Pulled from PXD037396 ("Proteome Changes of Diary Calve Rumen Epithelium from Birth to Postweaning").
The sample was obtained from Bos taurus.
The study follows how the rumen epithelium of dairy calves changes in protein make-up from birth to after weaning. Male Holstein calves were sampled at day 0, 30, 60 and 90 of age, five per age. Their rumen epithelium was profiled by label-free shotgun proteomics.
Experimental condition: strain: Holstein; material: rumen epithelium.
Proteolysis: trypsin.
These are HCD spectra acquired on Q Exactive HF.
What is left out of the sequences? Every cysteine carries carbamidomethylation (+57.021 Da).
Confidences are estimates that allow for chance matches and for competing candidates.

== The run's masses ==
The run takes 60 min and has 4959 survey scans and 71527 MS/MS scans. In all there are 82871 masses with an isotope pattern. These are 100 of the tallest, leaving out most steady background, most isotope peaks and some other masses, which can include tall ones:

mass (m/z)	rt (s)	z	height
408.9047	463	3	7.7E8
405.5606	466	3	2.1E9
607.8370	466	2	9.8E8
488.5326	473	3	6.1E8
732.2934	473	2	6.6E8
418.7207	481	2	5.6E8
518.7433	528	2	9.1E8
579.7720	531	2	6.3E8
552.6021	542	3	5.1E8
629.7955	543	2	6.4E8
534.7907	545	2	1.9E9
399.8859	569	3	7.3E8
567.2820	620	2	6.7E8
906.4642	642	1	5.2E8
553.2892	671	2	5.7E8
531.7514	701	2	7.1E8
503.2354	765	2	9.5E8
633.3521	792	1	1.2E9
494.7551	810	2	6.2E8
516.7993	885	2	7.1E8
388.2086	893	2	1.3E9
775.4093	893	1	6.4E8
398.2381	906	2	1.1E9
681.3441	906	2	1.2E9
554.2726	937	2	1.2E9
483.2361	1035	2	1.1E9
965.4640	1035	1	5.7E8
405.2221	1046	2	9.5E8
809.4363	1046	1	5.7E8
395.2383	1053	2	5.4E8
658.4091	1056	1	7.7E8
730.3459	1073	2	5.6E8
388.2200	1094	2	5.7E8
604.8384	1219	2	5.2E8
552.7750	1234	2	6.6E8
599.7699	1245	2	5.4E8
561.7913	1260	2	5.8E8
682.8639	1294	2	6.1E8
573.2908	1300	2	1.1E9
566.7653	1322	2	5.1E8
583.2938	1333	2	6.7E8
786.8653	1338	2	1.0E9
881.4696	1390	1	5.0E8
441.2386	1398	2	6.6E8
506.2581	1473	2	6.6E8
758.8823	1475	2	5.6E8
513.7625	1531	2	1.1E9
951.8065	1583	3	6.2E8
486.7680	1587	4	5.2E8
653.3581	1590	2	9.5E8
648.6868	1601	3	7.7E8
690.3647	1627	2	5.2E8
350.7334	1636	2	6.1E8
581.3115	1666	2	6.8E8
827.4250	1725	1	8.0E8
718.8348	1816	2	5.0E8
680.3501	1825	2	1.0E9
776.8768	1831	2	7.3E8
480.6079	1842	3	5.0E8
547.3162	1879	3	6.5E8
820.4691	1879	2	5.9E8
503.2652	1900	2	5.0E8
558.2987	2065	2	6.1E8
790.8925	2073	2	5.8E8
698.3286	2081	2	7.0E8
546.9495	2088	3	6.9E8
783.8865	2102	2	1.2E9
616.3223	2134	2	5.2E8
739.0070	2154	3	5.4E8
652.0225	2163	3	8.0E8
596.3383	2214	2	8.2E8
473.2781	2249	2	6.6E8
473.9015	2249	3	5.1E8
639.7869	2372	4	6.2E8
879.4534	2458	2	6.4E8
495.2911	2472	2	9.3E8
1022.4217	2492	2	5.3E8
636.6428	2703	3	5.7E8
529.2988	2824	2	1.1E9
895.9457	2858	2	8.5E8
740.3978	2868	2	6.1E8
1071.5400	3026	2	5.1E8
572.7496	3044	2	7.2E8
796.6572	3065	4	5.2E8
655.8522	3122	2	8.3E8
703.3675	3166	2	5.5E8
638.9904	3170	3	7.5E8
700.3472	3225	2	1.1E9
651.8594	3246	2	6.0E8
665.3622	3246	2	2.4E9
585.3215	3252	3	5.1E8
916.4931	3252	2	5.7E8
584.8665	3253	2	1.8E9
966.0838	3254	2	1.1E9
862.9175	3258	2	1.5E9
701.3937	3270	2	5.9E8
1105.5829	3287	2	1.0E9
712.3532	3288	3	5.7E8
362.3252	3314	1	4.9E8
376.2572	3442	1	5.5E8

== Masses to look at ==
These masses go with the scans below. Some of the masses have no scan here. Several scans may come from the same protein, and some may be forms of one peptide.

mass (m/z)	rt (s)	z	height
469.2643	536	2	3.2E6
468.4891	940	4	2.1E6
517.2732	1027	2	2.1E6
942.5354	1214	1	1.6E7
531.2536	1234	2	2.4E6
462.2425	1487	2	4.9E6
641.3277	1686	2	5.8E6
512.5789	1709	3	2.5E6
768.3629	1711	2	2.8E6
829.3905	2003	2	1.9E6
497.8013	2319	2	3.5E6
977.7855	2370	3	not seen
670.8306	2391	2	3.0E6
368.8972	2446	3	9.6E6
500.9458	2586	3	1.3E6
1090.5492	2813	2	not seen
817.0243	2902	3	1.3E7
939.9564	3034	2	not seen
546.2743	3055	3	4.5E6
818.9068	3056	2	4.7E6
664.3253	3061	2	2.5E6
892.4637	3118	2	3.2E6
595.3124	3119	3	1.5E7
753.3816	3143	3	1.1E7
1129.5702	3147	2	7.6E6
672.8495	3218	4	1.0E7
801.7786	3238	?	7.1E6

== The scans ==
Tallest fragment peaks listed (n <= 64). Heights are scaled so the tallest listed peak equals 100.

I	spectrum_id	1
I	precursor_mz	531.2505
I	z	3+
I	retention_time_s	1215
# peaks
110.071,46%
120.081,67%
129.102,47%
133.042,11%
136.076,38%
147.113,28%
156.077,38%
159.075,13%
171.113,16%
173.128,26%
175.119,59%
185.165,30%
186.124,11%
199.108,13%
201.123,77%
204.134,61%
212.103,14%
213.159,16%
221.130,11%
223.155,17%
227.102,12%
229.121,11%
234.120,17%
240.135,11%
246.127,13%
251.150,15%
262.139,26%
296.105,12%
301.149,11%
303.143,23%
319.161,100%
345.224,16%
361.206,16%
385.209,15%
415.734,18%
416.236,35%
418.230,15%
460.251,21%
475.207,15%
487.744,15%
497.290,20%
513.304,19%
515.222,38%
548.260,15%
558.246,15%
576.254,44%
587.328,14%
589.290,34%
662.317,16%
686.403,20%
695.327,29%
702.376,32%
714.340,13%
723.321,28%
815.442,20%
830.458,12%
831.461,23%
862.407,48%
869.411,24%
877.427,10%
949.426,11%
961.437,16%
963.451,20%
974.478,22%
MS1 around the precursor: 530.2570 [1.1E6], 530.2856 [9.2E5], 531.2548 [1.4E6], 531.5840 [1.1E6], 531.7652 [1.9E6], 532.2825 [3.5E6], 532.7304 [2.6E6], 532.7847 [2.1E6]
Fragment assignments: 110.071 (H immonium), 120.081 (F immonium), 133.042 (C(cam) immonium), 156.077 (y1), 303.143 (y2), 475.207 (b4), 515.222 (y4), 548.260 (a5), 558.246 (b5-H2O), 576.254 (b5), 695.327 (a6), 714.340 (internal-PEKPDF), 723.321 (b6), 869.411 (y7), 949.426 (b8)
Proposed peptide: RTGCTFPEKPDFH - secure, 99%
Source protein: Adenosine kinase (ADK, A0AAA9RZ79)

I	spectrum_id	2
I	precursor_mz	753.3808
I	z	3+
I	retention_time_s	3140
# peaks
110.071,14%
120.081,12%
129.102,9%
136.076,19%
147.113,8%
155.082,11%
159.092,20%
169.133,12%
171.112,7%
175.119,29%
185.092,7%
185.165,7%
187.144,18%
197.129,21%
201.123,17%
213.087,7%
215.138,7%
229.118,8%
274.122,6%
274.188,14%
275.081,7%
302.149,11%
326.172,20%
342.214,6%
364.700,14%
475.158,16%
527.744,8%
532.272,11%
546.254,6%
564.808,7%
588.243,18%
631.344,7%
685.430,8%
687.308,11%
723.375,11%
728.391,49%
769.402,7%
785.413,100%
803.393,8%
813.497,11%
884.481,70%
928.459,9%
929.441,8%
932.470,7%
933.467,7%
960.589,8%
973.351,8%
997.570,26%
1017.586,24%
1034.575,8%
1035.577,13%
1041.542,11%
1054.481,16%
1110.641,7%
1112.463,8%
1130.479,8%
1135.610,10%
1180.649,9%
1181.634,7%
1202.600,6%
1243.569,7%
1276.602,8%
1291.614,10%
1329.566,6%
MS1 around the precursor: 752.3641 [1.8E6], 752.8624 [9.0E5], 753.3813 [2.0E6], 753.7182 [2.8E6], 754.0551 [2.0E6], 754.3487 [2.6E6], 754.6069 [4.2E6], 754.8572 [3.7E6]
Fragment assignments: 155.082 (internal-GP), 169.133 (internal-PV-CO), 175.119 (y1), 197.129 (internal-PV), 201.123 (internal-SL), 229.118 (internal-VE), 274.188 (y2), 275.081 (b3), 326.172 (internal-PVE), 364.700 (y6 2+), 475.158 (b5), 532.272 (y4), 588.243 (b6), 631.344 (y5), 687.308 (b7), 728.391 (y6), 785.413 (y7), 884.481 (y8), 997.570 (y9), 1110.641 (y10), 1130.479 (b12-H2O), 1180.649 (y11-NH3), 1243.569 (b13-H2O)
Proposed peptide: GGCEAIVDTGTSLIVGPVEEVR - secure, 99%
Source protein: Cathepsin D (CTSD, P80209)

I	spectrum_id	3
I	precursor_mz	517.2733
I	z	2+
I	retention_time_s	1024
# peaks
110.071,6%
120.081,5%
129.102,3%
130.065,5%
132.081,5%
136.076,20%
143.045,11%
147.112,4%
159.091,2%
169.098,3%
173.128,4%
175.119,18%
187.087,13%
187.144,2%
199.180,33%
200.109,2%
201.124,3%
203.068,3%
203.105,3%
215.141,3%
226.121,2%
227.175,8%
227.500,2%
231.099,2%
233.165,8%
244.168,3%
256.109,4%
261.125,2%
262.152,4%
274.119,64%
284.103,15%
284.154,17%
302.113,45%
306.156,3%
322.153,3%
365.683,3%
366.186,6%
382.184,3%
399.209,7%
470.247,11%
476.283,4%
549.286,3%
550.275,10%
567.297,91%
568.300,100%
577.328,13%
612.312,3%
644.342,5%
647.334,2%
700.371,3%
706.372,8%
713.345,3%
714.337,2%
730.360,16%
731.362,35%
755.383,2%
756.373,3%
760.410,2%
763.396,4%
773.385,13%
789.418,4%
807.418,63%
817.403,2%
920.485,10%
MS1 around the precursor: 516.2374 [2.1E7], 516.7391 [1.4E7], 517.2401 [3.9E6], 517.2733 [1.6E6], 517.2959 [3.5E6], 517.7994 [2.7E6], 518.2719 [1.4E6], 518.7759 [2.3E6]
Fragment assignments: 120.081 (F immonium), 175.119 (y1), 233.165 (a2), 644.342 (y5), 714.337 (b6-NH3), 731.362 (b6), 755.383 (y6-H2O), 756.373 (y6-NH3), 773.385 (y6)
Proposed peptide: LFEQNVQR - uncertain, 55%
Source protein: NEDD8-conjugating enzyme Ubc12 (UBE2M, A3KN22), if the peptide is right
Probable second peptide in the scan: DWYPAHSR [z=2] - 262.152 (y2), 302.113 (b2), 399.209 (y3), 470.247 (y4), 567.297 (y5), 730.360 (y6)

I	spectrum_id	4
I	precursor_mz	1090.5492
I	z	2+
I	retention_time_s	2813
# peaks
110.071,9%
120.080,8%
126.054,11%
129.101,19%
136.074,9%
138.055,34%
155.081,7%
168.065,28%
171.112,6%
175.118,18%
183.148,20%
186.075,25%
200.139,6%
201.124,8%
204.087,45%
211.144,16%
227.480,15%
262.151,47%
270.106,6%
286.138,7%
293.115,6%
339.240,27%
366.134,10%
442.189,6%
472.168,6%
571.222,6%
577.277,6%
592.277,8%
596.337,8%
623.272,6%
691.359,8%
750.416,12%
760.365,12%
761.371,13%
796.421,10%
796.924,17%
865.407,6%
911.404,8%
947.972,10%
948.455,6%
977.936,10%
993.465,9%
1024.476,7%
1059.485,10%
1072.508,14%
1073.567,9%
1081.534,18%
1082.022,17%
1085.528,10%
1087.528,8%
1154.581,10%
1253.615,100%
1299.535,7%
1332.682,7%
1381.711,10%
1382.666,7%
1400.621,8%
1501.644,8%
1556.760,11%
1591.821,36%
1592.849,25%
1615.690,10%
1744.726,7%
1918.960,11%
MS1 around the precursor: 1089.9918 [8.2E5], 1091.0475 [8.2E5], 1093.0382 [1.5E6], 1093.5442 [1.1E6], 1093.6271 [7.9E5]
Fragment assignments: 120.080 (F immonium), 136.074 (Y immonium), 171.112 (b2), 175.118 (y1), 262.151 (y2), 286.138 (b3), 339.240 (internal-PLK), 442.189 (b5-H2O), 691.359 (y11 2+), 750.416 (y6), 796.421 (y13 2+), 796.924 (y13 2+ isotope), 947.972 (y16 2+), 1081.534 (p-H2O 2+), 1082.022 (p-NH3 2+), 1253.615 (y10), 1381.711 (y11), 1591.821 (y13), 1918.960 (b17)
Proposed peptide: AVDSSEPLKPYQDFIIDSR - probable, 90%
Source protein: CCA tRNA nucleotidyltransferase 1, mitochondrial (TRNT1, A0A3Q1MPE4)

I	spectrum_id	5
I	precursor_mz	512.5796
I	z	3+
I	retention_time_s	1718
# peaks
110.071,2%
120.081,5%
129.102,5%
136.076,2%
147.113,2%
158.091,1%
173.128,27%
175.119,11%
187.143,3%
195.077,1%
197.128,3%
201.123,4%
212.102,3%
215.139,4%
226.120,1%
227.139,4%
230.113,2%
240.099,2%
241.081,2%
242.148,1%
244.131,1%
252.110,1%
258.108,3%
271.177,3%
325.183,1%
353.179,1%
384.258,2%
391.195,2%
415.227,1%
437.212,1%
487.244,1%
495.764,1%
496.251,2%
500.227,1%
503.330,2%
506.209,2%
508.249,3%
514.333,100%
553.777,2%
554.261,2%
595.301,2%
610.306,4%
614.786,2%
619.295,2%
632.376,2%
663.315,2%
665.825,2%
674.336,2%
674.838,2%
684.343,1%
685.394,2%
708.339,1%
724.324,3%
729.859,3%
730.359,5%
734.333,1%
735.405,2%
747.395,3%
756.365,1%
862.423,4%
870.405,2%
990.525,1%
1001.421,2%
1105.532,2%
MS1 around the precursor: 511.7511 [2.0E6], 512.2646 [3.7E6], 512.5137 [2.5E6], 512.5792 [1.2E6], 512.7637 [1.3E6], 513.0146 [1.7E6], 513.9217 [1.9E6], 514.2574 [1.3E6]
Fragment assignments: 110.071 (H immonium), 120.081 (F immonium), 158.091 (y1-NH3), 175.119 (y1), 252.110 (b2), 437.212 (y3), 500.227 (b4), 508.249 (y4), 595.301 (b5-H2O), 614.786 (b11-H2O 2+), 684.343 (b6), 724.324 (y6)
Proposed peptide: NHFTLAQSEAFDR - probable, 90%
Source protein: Sulfotransferase (SULT2B1, A1A4N6)
Probable second peptide in the scan: SIQEIQELDKDDESLRK [z=4] - 147.113 (y1), 201.123 (b2), 503.330 (y4), 632.376 (y5), 747.395 (y6), 862.423 (y7), 990.525 (y8)

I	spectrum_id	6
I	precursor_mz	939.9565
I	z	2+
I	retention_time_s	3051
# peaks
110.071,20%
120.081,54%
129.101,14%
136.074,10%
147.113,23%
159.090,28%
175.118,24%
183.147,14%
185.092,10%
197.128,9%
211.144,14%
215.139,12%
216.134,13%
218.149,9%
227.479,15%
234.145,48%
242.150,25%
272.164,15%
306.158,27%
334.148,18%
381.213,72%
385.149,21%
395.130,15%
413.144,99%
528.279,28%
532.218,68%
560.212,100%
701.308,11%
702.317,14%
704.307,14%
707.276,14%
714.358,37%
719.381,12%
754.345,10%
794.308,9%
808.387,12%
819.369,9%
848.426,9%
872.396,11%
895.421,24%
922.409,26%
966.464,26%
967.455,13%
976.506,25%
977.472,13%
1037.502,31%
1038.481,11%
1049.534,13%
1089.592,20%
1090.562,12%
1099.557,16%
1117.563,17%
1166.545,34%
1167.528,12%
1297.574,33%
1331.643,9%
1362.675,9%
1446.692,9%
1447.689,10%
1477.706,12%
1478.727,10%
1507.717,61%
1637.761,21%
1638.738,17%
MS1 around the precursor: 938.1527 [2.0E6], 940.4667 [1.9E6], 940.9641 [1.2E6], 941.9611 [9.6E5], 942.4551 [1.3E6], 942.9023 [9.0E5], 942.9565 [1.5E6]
Fragment assignments: 110.071 (H immonium), 120.081 (F immonium), 175.118 (y1), 242.150 (b3), 819.369 (y12 2+), 848.426 (y6), 895.421 (y14-H2O 2+), 976.506 (y7), 1089.592 (y8), 1297.574 (b11), 1362.675 (y10), 1477.706 (y11), 1637.761 (y12)
Proposed peptide: AAVCDCLLQEHFFLR - secure, 99%
Source protein: Large ribosomal subunit protein mL65 (MRPS30, P82924)

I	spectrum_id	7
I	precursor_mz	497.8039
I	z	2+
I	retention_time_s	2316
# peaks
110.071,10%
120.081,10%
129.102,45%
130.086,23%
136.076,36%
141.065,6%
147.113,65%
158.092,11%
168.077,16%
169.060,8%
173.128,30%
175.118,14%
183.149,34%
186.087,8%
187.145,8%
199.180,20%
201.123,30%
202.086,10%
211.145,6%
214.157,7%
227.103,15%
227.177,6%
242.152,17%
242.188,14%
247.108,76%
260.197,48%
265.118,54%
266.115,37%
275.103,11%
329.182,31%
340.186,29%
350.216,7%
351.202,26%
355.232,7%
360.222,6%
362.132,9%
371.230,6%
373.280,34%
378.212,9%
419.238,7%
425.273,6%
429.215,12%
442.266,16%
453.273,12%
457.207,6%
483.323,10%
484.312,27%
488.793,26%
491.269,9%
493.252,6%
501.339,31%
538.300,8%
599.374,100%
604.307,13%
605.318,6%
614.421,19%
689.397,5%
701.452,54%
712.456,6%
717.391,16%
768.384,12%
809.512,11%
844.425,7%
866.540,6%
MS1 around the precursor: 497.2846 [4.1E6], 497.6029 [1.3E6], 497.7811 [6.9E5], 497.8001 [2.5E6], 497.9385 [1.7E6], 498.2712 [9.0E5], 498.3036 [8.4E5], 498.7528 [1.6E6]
Fragment assignments: 129.102 (y1-H2O), 130.086 (y1-NH3), 147.113 (y1), 158.092 (a2), 168.077 (b2-H2O), 169.060 (b2-NH3), 186.087 (b2), 242.188 (y2-H2O), 260.197 (y2), 266.115 (b3-NH3), 340.186 (internal-IPE), 373.280 (y3), 378.212 (b4-H2O), 453.273 (internal-IPEL), 484.312 (y4-H2O), 488.793 (p-H2O 2+), 599.374 (y5), 604.307 (b6-H2O), 712.456 (y6), 717.391 (b7-H2O), 809.512 (y7), 866.540 (y8)
Proposed peptide: QGPIPELLK - probable, 90%
Source protein: Cathepsin D (CTSD, P80209)

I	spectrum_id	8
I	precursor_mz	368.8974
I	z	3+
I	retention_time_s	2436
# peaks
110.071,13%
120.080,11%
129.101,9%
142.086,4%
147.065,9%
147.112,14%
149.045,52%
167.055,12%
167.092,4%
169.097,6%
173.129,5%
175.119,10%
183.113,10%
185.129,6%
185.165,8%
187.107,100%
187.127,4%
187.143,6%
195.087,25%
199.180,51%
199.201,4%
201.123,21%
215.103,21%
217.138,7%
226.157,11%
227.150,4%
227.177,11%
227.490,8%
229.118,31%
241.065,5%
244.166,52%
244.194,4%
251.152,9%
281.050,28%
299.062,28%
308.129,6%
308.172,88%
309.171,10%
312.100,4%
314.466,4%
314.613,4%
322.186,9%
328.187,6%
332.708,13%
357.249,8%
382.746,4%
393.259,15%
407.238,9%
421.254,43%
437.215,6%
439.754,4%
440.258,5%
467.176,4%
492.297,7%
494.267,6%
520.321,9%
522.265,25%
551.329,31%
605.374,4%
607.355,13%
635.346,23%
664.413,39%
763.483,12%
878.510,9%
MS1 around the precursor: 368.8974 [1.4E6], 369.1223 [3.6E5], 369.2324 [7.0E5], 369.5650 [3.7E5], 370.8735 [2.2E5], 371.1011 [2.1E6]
Fragment assignments: 110.071 (H immonium), 129.101 (y1-H2O), 147.112 (y1), 199.180 (a2), 226.157 (y2-H2O), 227.177 (b2), 244.166 (y2), 308.172 (internal-LGH), 328.187 (internal-LDV), 332.708 (y6 2+), 357.249 (y3), 407.238 (internal-VLGH), 421.254 (internal-LGHI), 439.754 (y8 2+), 440.258 (y8 2+ isotope), 551.329 (y5), 664.413 (y6), 763.483 (y7), 878.510 (y8)
Proposed peptide: ILDVLGHIPK - secure, 99%
Source protein: NADH dehydrogenase [ubiquinone] 1 alpha subcomplex subunit 5 (NDUFA5, P23935)

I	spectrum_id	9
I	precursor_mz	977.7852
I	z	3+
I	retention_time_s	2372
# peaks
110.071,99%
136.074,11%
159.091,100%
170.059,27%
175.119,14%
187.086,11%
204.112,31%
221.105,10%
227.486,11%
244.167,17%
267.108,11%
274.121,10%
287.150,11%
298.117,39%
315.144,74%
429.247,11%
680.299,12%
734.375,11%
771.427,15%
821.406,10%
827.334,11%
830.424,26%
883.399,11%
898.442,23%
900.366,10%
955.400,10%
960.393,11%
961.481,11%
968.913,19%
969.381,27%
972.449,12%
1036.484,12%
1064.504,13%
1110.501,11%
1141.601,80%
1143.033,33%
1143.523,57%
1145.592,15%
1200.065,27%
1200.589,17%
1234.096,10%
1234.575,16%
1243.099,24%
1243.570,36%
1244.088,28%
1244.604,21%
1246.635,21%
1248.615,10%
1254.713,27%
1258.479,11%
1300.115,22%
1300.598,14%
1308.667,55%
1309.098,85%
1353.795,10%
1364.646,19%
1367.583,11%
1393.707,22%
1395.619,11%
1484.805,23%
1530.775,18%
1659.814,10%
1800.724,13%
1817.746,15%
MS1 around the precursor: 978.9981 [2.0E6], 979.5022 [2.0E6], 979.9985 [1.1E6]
Fragment assignments: 110.071 (H immonium), 159.091 (W immonium), 267.108 (internal-HQ[Deamidated]), 287.150 (a2), 298.117 (b2-NH3), 315.144 (b2), 429.247 (y4), 771.427 (y6), 821.406 (y13-H2O 2+), 1064.504 (y17 2+), 1143.523 (y19 2+), 1145.592 (y9), 1200.065 (y20 2+), 1234.575 (y21-H2O 2+), 1243.570 (y21 2+), 1246.635 (y10), 1300.115 (y22-H2O 2+), 1300.598 (b21 2+), 1309.098 (y22 2+), 1393.707 (y11), 1530.775 (y12), 1659.814 (y13)
Proposed peptide: WQMSLGTSEDHQ[Deamidated]HFTCTIWRPQGK - favoured, 75%
Source protein: Myeloid-derived growth factor (MYDGF, P62248), if the peptide is right

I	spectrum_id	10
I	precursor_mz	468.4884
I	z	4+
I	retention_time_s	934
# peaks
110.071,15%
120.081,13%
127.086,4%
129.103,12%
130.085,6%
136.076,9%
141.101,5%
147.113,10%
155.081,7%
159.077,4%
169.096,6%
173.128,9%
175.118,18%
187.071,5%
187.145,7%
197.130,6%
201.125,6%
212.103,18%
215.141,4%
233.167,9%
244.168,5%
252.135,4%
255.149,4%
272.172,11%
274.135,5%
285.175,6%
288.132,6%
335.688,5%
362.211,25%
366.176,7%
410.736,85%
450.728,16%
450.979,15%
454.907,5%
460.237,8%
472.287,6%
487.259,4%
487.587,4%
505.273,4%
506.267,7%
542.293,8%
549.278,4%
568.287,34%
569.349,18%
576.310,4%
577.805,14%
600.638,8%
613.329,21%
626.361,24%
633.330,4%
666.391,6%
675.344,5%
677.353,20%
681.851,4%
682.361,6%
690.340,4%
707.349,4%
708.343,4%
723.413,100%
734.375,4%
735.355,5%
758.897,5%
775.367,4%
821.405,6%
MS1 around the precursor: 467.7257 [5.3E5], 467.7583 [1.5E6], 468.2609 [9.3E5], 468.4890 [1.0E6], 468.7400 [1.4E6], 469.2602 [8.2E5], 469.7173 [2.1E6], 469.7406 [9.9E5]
Fragment assignments: 110.071 (H immonium), 141.101 (a2), 169.096 (b2), 175.118 (y1), 255.149 (y2-NH3), 272.172 (y2), 285.175 (y5 2+), 450.728 (y17 4+), 450.979 (y17 4+ isotope), 454.907 (y12 3+), 472.287 (y4), 487.259 (y13 3+), 506.267 (y14 3+), 542.293 (y9 2+), 549.278 (y15 3+), 568.287 (y16 3+), 569.349 (y5), 577.805 (y10 2+), 600.638 (y17 3+), 613.329 (y11 2+), 666.391 (y6), 681.851 (y12 2+), 758.897 (y14 2+)
Proposed peptide: APGEGPHAACTRPPSIPR - secure, 99%
Source protein: Ephrin type-A receptor 1 (EPHA1, A0A3Q1MJW2)

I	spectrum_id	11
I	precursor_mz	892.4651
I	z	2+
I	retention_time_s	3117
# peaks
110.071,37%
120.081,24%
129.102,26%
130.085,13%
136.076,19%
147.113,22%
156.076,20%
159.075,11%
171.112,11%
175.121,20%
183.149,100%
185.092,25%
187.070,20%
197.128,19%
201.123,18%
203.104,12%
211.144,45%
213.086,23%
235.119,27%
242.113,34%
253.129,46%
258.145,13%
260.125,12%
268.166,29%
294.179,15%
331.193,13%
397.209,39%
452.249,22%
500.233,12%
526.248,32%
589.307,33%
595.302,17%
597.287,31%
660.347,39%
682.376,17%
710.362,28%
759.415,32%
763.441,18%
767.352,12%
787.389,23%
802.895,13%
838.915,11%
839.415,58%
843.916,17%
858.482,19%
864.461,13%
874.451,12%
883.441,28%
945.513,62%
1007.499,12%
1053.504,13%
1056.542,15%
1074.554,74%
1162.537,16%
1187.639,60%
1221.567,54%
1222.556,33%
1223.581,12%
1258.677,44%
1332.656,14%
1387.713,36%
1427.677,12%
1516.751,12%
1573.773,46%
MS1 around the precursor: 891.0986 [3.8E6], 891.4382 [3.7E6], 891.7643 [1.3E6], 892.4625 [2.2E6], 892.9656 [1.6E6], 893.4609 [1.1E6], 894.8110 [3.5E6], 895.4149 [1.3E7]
Fragment assignments: 110.071 (H immonium), 120.081 (F immonium), 129.102 (y1-H2O), 130.085 (y1-NH3), 147.113 (y1), 159.075 (internal-SA), 171.112 (internal-LG), 183.149 (a2), 187.070 (internal-GE), 211.144 (b2), 268.166 (b3), 294.179 (y2), 397.209 (b4), 452.249 (y4), 526.248 (b5), 589.307 (y5), 597.287 (b6), 660.347 (y6), 682.376 (a7), 710.362 (b7), 759.415 (y7), 787.389 (y15 2+), 839.415 (b8), 858.482 (y8), 945.513 (y9), 1007.499 (b10-H2O), 1056.542 (y10-H2O), 1074.554 (y10), 1187.639 (y11), 1258.677 (y12), 1332.656 (b13), 1387.713 (y13), 1516.751 (y14), 1573.773 (y15)
Proposed peptide: PLGEEALESVVAHSAFK - secure, 99%
Source protein: Sulfotransferase (SULT2B1, A1A4N6)

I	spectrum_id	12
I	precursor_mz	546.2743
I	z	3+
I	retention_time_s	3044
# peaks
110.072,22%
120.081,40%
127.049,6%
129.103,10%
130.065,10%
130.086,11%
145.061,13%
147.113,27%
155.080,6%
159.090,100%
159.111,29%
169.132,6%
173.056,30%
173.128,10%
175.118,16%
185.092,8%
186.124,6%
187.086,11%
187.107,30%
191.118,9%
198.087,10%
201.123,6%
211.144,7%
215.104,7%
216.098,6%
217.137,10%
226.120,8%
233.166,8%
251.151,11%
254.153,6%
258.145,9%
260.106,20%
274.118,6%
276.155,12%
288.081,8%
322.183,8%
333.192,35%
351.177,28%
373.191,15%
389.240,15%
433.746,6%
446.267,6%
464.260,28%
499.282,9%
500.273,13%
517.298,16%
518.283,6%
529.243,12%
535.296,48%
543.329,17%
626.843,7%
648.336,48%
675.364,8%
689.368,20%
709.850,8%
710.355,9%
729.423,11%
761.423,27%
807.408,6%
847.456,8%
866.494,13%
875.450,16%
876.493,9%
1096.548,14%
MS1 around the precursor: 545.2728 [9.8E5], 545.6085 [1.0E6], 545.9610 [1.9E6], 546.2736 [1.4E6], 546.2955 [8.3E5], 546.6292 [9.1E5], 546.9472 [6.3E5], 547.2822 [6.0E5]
Fragment assignments: 110.072 (H immonium), 129.103 (y1-H2O), 130.086 (y1-NH3), 145.061 (a2), 147.113 (y1), 159.090 (W immonium), 173.056 (b2), 288.081 (b3), 333.192 (y2), 433.746 (y7 2+), 543.329 (y4), 626.843 (y10 2+), 675.364 (y11 2+), 729.423 (y6), 866.494 (y7)
Proposed peptide: DGDPSWIHSVPIWK - secure, 99%
Source protein: Sulfotransferase (SULT2B1, A1A4N6)

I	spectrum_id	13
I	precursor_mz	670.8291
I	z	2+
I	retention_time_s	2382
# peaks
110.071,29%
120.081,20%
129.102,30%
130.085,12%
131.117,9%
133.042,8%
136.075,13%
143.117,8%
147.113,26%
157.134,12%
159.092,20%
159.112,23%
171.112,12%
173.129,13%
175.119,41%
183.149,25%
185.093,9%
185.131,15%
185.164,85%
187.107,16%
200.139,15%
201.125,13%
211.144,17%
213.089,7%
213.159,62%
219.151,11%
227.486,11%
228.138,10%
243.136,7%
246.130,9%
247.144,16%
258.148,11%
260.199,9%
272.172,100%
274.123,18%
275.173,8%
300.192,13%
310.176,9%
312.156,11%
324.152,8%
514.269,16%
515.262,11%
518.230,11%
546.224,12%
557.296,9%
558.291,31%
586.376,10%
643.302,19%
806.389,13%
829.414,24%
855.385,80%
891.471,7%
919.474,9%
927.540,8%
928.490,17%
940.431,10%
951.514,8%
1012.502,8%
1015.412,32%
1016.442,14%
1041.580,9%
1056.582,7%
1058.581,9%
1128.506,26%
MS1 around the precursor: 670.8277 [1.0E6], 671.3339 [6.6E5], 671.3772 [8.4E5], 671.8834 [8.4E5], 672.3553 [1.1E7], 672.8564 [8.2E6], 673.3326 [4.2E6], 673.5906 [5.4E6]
Fragment assignments: 120.081 (F immonium), 129.102 (y1-H2O), 130.085 (y1-NH3), 133.042 (C(cam) immonium), 136.075 (Y immonium), 147.113 (y1), 185.164 (a2), 213.159 (b2), 310.176 (y2), 514.269 (y4), 643.302 (y5), 855.385 (y7), 1015.412 (y8), 1128.506 (y9)
Proposed peptide: LVICPDEGFYK - secure, 99%
Source protein: NEDD8-conjugating enzyme Ubc12 (UBE2M, A3KN22)

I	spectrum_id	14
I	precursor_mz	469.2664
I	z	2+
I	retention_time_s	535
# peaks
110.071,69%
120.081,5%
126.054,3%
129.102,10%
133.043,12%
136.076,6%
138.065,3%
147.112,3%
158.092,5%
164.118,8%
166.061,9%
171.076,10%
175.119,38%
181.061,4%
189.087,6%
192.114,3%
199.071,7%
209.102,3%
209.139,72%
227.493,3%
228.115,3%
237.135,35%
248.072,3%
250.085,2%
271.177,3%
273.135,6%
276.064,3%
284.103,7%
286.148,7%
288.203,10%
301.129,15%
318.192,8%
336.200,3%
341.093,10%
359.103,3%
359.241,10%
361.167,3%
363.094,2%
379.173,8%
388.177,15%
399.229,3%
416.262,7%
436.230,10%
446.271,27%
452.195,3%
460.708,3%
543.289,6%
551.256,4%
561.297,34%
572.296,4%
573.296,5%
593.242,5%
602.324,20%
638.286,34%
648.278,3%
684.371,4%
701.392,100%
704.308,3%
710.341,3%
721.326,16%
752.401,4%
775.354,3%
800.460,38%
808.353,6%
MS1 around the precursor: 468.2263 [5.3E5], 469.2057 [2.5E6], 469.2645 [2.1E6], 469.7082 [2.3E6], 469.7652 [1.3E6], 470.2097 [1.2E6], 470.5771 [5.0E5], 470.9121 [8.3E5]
Fragment assignments: 110.071 (H immonium), 158.092 (y1-NH3), 175.119 (y1), 209.139 (a2), 237.135 (b2), 286.148 (y2-NH3), 318.192 (b3-H2O), 336.200 (b3), 416.262 (y3), 602.324 (y5), 684.371 (y6-NH3), 701.392 (y6), 800.460 (y7)
Proposed peptide: HVVGEIQR - secure, 99%
Source protein: Galactokinase (GALK1, A6H768)
Probable second peptide in the scan: ESCDSALR [z=2] - 288.203 (y2), 359.241 (y3), 446.271 (y4), 561.297 (y5), 721.326 (y6)

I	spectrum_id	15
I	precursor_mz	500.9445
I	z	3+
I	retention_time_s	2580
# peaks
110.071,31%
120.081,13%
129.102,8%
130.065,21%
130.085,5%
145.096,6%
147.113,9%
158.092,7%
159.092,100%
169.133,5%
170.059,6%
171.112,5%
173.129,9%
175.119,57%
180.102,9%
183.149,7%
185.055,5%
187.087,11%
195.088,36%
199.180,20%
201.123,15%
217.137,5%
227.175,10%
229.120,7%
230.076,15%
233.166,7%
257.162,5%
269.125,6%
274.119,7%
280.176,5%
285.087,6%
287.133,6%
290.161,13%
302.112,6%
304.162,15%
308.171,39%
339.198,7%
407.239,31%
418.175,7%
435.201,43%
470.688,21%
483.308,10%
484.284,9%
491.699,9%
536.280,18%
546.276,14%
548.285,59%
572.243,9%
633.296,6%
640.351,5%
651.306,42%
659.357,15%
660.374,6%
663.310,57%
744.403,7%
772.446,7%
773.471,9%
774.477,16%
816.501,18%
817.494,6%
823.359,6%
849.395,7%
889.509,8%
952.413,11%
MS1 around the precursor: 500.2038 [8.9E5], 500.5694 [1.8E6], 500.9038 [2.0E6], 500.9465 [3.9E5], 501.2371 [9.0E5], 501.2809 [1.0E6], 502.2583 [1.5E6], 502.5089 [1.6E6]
Fragment assignments: 110.071 (H immonium), 120.081 (F immonium), 129.102 (y1-H2O), 130.085 (y1-NH3), 147.113 (y1), 201.123 (y2-NH3), 572.243 (b5), 816.501 (y7)
Proposed peptide: LM[Oxidation]SSHLPIQLFAK - probable, 90%
Source protein: Sulfotransferase (SULT2B1, A1A4N6)
Probable second peptide in the scan: HGIVEDWDLMER [z=3] - 175.119 (y1), 195.088 (b2), 304.162 (y2), 308.171 (b3), 407.239 (b4), 435.201 (y3), 536.280 (b5), 548.285 (y4), 651.306 (b6), 663.310 (y5), 849.395 (y6), 952.413 (b8)

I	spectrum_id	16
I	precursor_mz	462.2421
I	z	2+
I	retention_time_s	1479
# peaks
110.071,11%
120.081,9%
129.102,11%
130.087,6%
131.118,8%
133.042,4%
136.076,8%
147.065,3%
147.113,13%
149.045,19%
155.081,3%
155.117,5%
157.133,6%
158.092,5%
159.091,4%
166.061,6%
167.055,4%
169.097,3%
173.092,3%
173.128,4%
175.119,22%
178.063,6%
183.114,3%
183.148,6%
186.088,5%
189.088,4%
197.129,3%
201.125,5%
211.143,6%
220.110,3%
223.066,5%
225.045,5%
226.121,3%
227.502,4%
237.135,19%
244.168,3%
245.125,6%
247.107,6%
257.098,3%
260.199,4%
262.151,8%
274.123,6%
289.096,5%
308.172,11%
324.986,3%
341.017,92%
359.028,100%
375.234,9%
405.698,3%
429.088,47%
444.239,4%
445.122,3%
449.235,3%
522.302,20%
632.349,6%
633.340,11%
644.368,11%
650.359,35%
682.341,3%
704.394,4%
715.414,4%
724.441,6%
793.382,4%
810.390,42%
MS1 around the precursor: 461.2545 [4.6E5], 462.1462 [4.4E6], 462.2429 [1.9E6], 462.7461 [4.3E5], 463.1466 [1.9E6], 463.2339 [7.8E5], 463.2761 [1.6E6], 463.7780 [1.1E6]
Fragment assignments: 120.081 (F immonium), 133.042 (C(cam) immonium), 158.092 (y1-NH3), 175.119 (y1), 245.125 (y2-NH3), 262.151 (y2), 274.123 (b2), 375.234 (y3), 405.698 (y6 2+), 522.302 (y4), 632.349 (y5-H2O), 633.340 (y5-NH3), 650.359 (y5), 810.390 (y6)
Proposed peptide: ICQFLSR - secure, 99%
Source protein: Sulfotransferase (SULT2B1, A1A4N6)

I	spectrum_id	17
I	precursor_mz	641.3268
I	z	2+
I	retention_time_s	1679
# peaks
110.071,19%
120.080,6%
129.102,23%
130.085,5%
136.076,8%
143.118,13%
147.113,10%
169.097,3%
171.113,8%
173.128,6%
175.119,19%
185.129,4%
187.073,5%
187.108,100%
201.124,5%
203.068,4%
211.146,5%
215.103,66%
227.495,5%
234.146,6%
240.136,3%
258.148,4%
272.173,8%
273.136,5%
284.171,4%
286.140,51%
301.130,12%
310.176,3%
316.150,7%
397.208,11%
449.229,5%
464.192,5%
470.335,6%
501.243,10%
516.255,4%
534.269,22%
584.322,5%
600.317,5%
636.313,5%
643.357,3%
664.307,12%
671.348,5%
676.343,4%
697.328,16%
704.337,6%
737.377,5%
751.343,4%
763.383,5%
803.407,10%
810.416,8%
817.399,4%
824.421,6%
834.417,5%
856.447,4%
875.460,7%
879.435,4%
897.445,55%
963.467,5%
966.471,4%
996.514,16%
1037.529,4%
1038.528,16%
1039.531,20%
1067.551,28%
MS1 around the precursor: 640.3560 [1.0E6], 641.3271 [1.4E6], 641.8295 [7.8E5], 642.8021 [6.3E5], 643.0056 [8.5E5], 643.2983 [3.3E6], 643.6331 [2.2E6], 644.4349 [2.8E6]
Fragment assignments: 110.071 (H immonium), 129.102 (y1-H2O), 130.085 (y1-NH3), 136.076 (Y immonium), 143.118 (internal-VA-CO), 147.113 (y1), 171.113 (internal-VA), 173.128 (internal-SL-CO), 187.108 (a2), 201.124 (internal-SL), 215.103 (b2), 234.146 (y2), 258.148 (a3), 273.136 (internal-YH-CO), 286.140 (b3), 301.130 (internal-YH), 397.208 (y3), 449.229 (y7 2+), 464.192 (internal-YHY), 501.243 (internal-SLYH), 516.255 (y4-H2O), 534.269 (y4), 697.328 (y5), 810.416 (y6), 879.435 (y7-H2O), 897.445 (y7), 996.514 (y8), 1067.551 (y9)
Proposed peptide: DVAVSLYHYSK - secure, 99%
Source protein: Sulfotransferase (SULT2B1, A1A4N6)

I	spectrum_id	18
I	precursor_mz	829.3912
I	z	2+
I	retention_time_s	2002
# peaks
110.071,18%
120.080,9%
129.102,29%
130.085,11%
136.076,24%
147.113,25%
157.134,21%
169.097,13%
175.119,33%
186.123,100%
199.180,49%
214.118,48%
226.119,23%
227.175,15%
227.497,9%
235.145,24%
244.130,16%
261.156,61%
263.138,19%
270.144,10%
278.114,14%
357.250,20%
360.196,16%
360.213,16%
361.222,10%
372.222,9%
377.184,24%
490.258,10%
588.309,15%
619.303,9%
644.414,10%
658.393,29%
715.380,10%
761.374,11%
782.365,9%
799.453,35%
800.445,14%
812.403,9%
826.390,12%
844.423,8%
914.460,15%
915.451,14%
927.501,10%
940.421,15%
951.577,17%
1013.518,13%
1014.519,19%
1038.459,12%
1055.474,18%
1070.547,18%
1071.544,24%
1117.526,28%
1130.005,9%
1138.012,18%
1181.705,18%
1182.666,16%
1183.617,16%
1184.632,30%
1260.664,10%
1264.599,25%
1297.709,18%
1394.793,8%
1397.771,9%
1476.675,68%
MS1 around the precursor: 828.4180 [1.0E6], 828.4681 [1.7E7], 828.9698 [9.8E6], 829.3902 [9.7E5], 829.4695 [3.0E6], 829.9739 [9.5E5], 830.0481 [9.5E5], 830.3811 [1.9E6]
Fragment assignments: 120.080 (F immonium), 129.102 (y1-H2O), 130.085 (y1-NH3), 136.076 (Y immonium), 147.113 (y1), 186.123 (y2-H2O), 199.180 (a2), 227.175 (b2), 244.130 (y3-NH3), 261.156 (y3), 490.258 (y5), 619.303 (y6), 782.365 (y7), 940.421 (y9), 1055.474 (y10)
Proposed peptide: LLDNFDGTYETQGGK - secure, 99%
Source protein: Ephrin type-A receptor 1 (EPHA1, A0A3Q1MJW2)

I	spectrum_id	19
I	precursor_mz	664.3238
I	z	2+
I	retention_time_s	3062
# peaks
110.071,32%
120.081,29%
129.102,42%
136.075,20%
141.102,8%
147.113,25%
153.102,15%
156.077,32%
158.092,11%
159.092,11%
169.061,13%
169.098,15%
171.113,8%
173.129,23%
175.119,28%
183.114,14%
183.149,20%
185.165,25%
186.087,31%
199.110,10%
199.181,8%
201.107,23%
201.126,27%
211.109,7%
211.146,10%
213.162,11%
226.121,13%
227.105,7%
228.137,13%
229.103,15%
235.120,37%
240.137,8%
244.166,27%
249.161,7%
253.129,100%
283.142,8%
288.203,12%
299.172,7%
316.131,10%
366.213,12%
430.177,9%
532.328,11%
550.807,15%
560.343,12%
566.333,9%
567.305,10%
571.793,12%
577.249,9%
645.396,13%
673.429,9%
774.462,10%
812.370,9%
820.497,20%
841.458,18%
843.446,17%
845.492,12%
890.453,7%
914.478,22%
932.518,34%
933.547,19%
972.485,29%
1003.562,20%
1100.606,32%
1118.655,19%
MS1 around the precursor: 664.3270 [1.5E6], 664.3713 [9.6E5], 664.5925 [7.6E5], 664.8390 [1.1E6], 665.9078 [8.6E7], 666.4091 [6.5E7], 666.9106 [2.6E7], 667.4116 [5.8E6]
Fragment assignments: 110.071 (H immonium), 120.081 (F immonium), 156.077 (y1), 158.092 (a2), 169.061 (b2-NH3), 186.087 (b2), 235.120 (y2-H2O), 253.129 (y2), 283.142 (b3), 316.131 (internal-PMS), 366.213 (y3), 430.177 (internal-NPMS), 566.333 (y5), 571.793 (y10 2+), 577.249 (internal-PMSNF), 914.478 (y8)
Proposed peptide: ANPMSNFSLLPH - secure, 99%
Source protein: Sulfotransferase (SULT2B1, A1A4N6)

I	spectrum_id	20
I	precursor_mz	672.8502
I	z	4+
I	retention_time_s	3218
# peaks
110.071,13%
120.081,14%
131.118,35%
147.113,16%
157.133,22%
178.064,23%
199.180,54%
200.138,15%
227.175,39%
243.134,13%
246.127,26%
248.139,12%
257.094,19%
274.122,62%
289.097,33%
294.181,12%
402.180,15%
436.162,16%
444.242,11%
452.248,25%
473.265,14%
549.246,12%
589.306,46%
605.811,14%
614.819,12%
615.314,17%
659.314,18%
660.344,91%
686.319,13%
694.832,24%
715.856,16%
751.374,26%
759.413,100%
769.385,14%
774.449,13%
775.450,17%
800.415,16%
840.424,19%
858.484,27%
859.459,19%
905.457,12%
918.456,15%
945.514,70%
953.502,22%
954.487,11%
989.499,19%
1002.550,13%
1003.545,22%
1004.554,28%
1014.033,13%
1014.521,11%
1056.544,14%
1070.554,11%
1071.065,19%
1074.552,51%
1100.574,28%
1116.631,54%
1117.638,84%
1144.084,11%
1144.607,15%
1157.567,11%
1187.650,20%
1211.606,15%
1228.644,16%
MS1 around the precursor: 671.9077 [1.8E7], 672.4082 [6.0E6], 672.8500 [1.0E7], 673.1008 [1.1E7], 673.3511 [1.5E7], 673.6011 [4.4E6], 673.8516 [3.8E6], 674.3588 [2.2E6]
Relative to scan 11, this peptide measures about 904.46 Da heavier. Recurring here: scan 11's y4, y5, y6, y7, y8, y9, y10 and y11.
Fragment assignments: 110.071 (H immonium), 120.081 (F immonium), 147.113 (y1), 243.134 (internal-LE), 246.127 (a2), 274.122 (b2), 289.097 (internal-CQ), 294.181 (y2), 402.180 (b3), 436.162 (internal-CQF), 452.248 (y4), 473.265 (y9 2+), 549.246 (b4), 589.306 (y5), 660.344 (y6), 715.856 (b12 2+), 751.374 (b13 2+), 759.413 (y7), 858.484 (y8), 905.457 (b7), 945.514 (y9), 1014.033 (y19 2+), 1056.544 (y10-H2O), 1070.554 (y20 2+), 1071.065 (y20 2+ isotope), 1074.552 (y10), 1187.650 (y11)
Proposed peptide: ICQFLSRPLGEEALESVVAHSAFK - secure, 99%
Source protein: Sulfotransferase (SULT2B1, A1A4N6)

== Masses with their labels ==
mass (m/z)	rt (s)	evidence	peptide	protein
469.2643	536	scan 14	HVVGEIQR	GALK1
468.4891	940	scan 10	APGEGPHAACTRPPSIPR	EPHA1
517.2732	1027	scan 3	LFEQNVQR (uncertain)	UBE2M, if the peptide is right
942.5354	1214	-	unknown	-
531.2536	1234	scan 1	RTGCTFPEKPDFH	ADK
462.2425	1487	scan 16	ICQFLSR	SULT2B1
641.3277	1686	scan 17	DVAVSLYHYSK	SULT2B1
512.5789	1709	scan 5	NHFTLAQSEAFDR	SULT2B1
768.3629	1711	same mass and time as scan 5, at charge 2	NHFTLAQSEAFDR	SULT2B1
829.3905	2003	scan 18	LLDNFDGTYETQGGK	EPHA1
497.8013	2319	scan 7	QGPIPELLK	CTSD
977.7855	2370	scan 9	WQMSLGTSEDHQ[Deamidated]HFTCTIWRPQGK (uncertain)	MYDGF, if the peptide is right
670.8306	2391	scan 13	LVICPDEGFYK	UBE2M
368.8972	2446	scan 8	ILDVLGHIPK	NDUFA5
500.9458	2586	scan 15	LM[Oxidation]SSHLPIQLFAK	SULT2B1
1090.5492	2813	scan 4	AVDSSEPLKPYQDFIIDSR	TRNT1
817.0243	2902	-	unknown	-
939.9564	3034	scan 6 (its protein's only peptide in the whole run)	AAVCDCLLQEHFFLR	MRPS30 (rests on one peptide)
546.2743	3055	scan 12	DGDPSWIHSVPIWK	SULT2B1
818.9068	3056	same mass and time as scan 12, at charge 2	DGDPSWIHSVPIWK	SULT2B1
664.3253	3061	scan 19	ANPMSNFSLLPH	SULT2B1
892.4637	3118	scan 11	PLGEEALESVVAHSAFK	SULT2B1
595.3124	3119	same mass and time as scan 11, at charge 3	PLGEEALESVVAHSAFK	SULT2B1
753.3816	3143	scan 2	GGCEAIVDTGTSLIVGPVEEVR	CTSD
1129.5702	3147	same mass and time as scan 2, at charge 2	GGCEAIVDTGTSLIVGPVEEVR	CTSD
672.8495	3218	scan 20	ICQFLSRPLGEEALESVVAHSAFK	SULT2B1
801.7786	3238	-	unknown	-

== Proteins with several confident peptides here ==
- Scans 2 and 7: 2 peptides of Cathepsin D (CTSD, P80209). These scans cover residues 44-52 and 266-287 of its 390 residues.
- Scans 5, 11, 12, 15, 16, 17, 19 and 20: 8 peptides of Sulfotransferase (SULT2B1, A1A4N6). These scans cover residues 85-98, 120-132, 150-160, 223-246, 250-261 and 282-294 of its 338 residues.
- Scans 10 and 18: 2 peptides of Ephrin type-A receptor 1 (EPHA1, A0A3Q1MJW2). These scans cover residues 323-340 and 812-826 of its 1015 residues.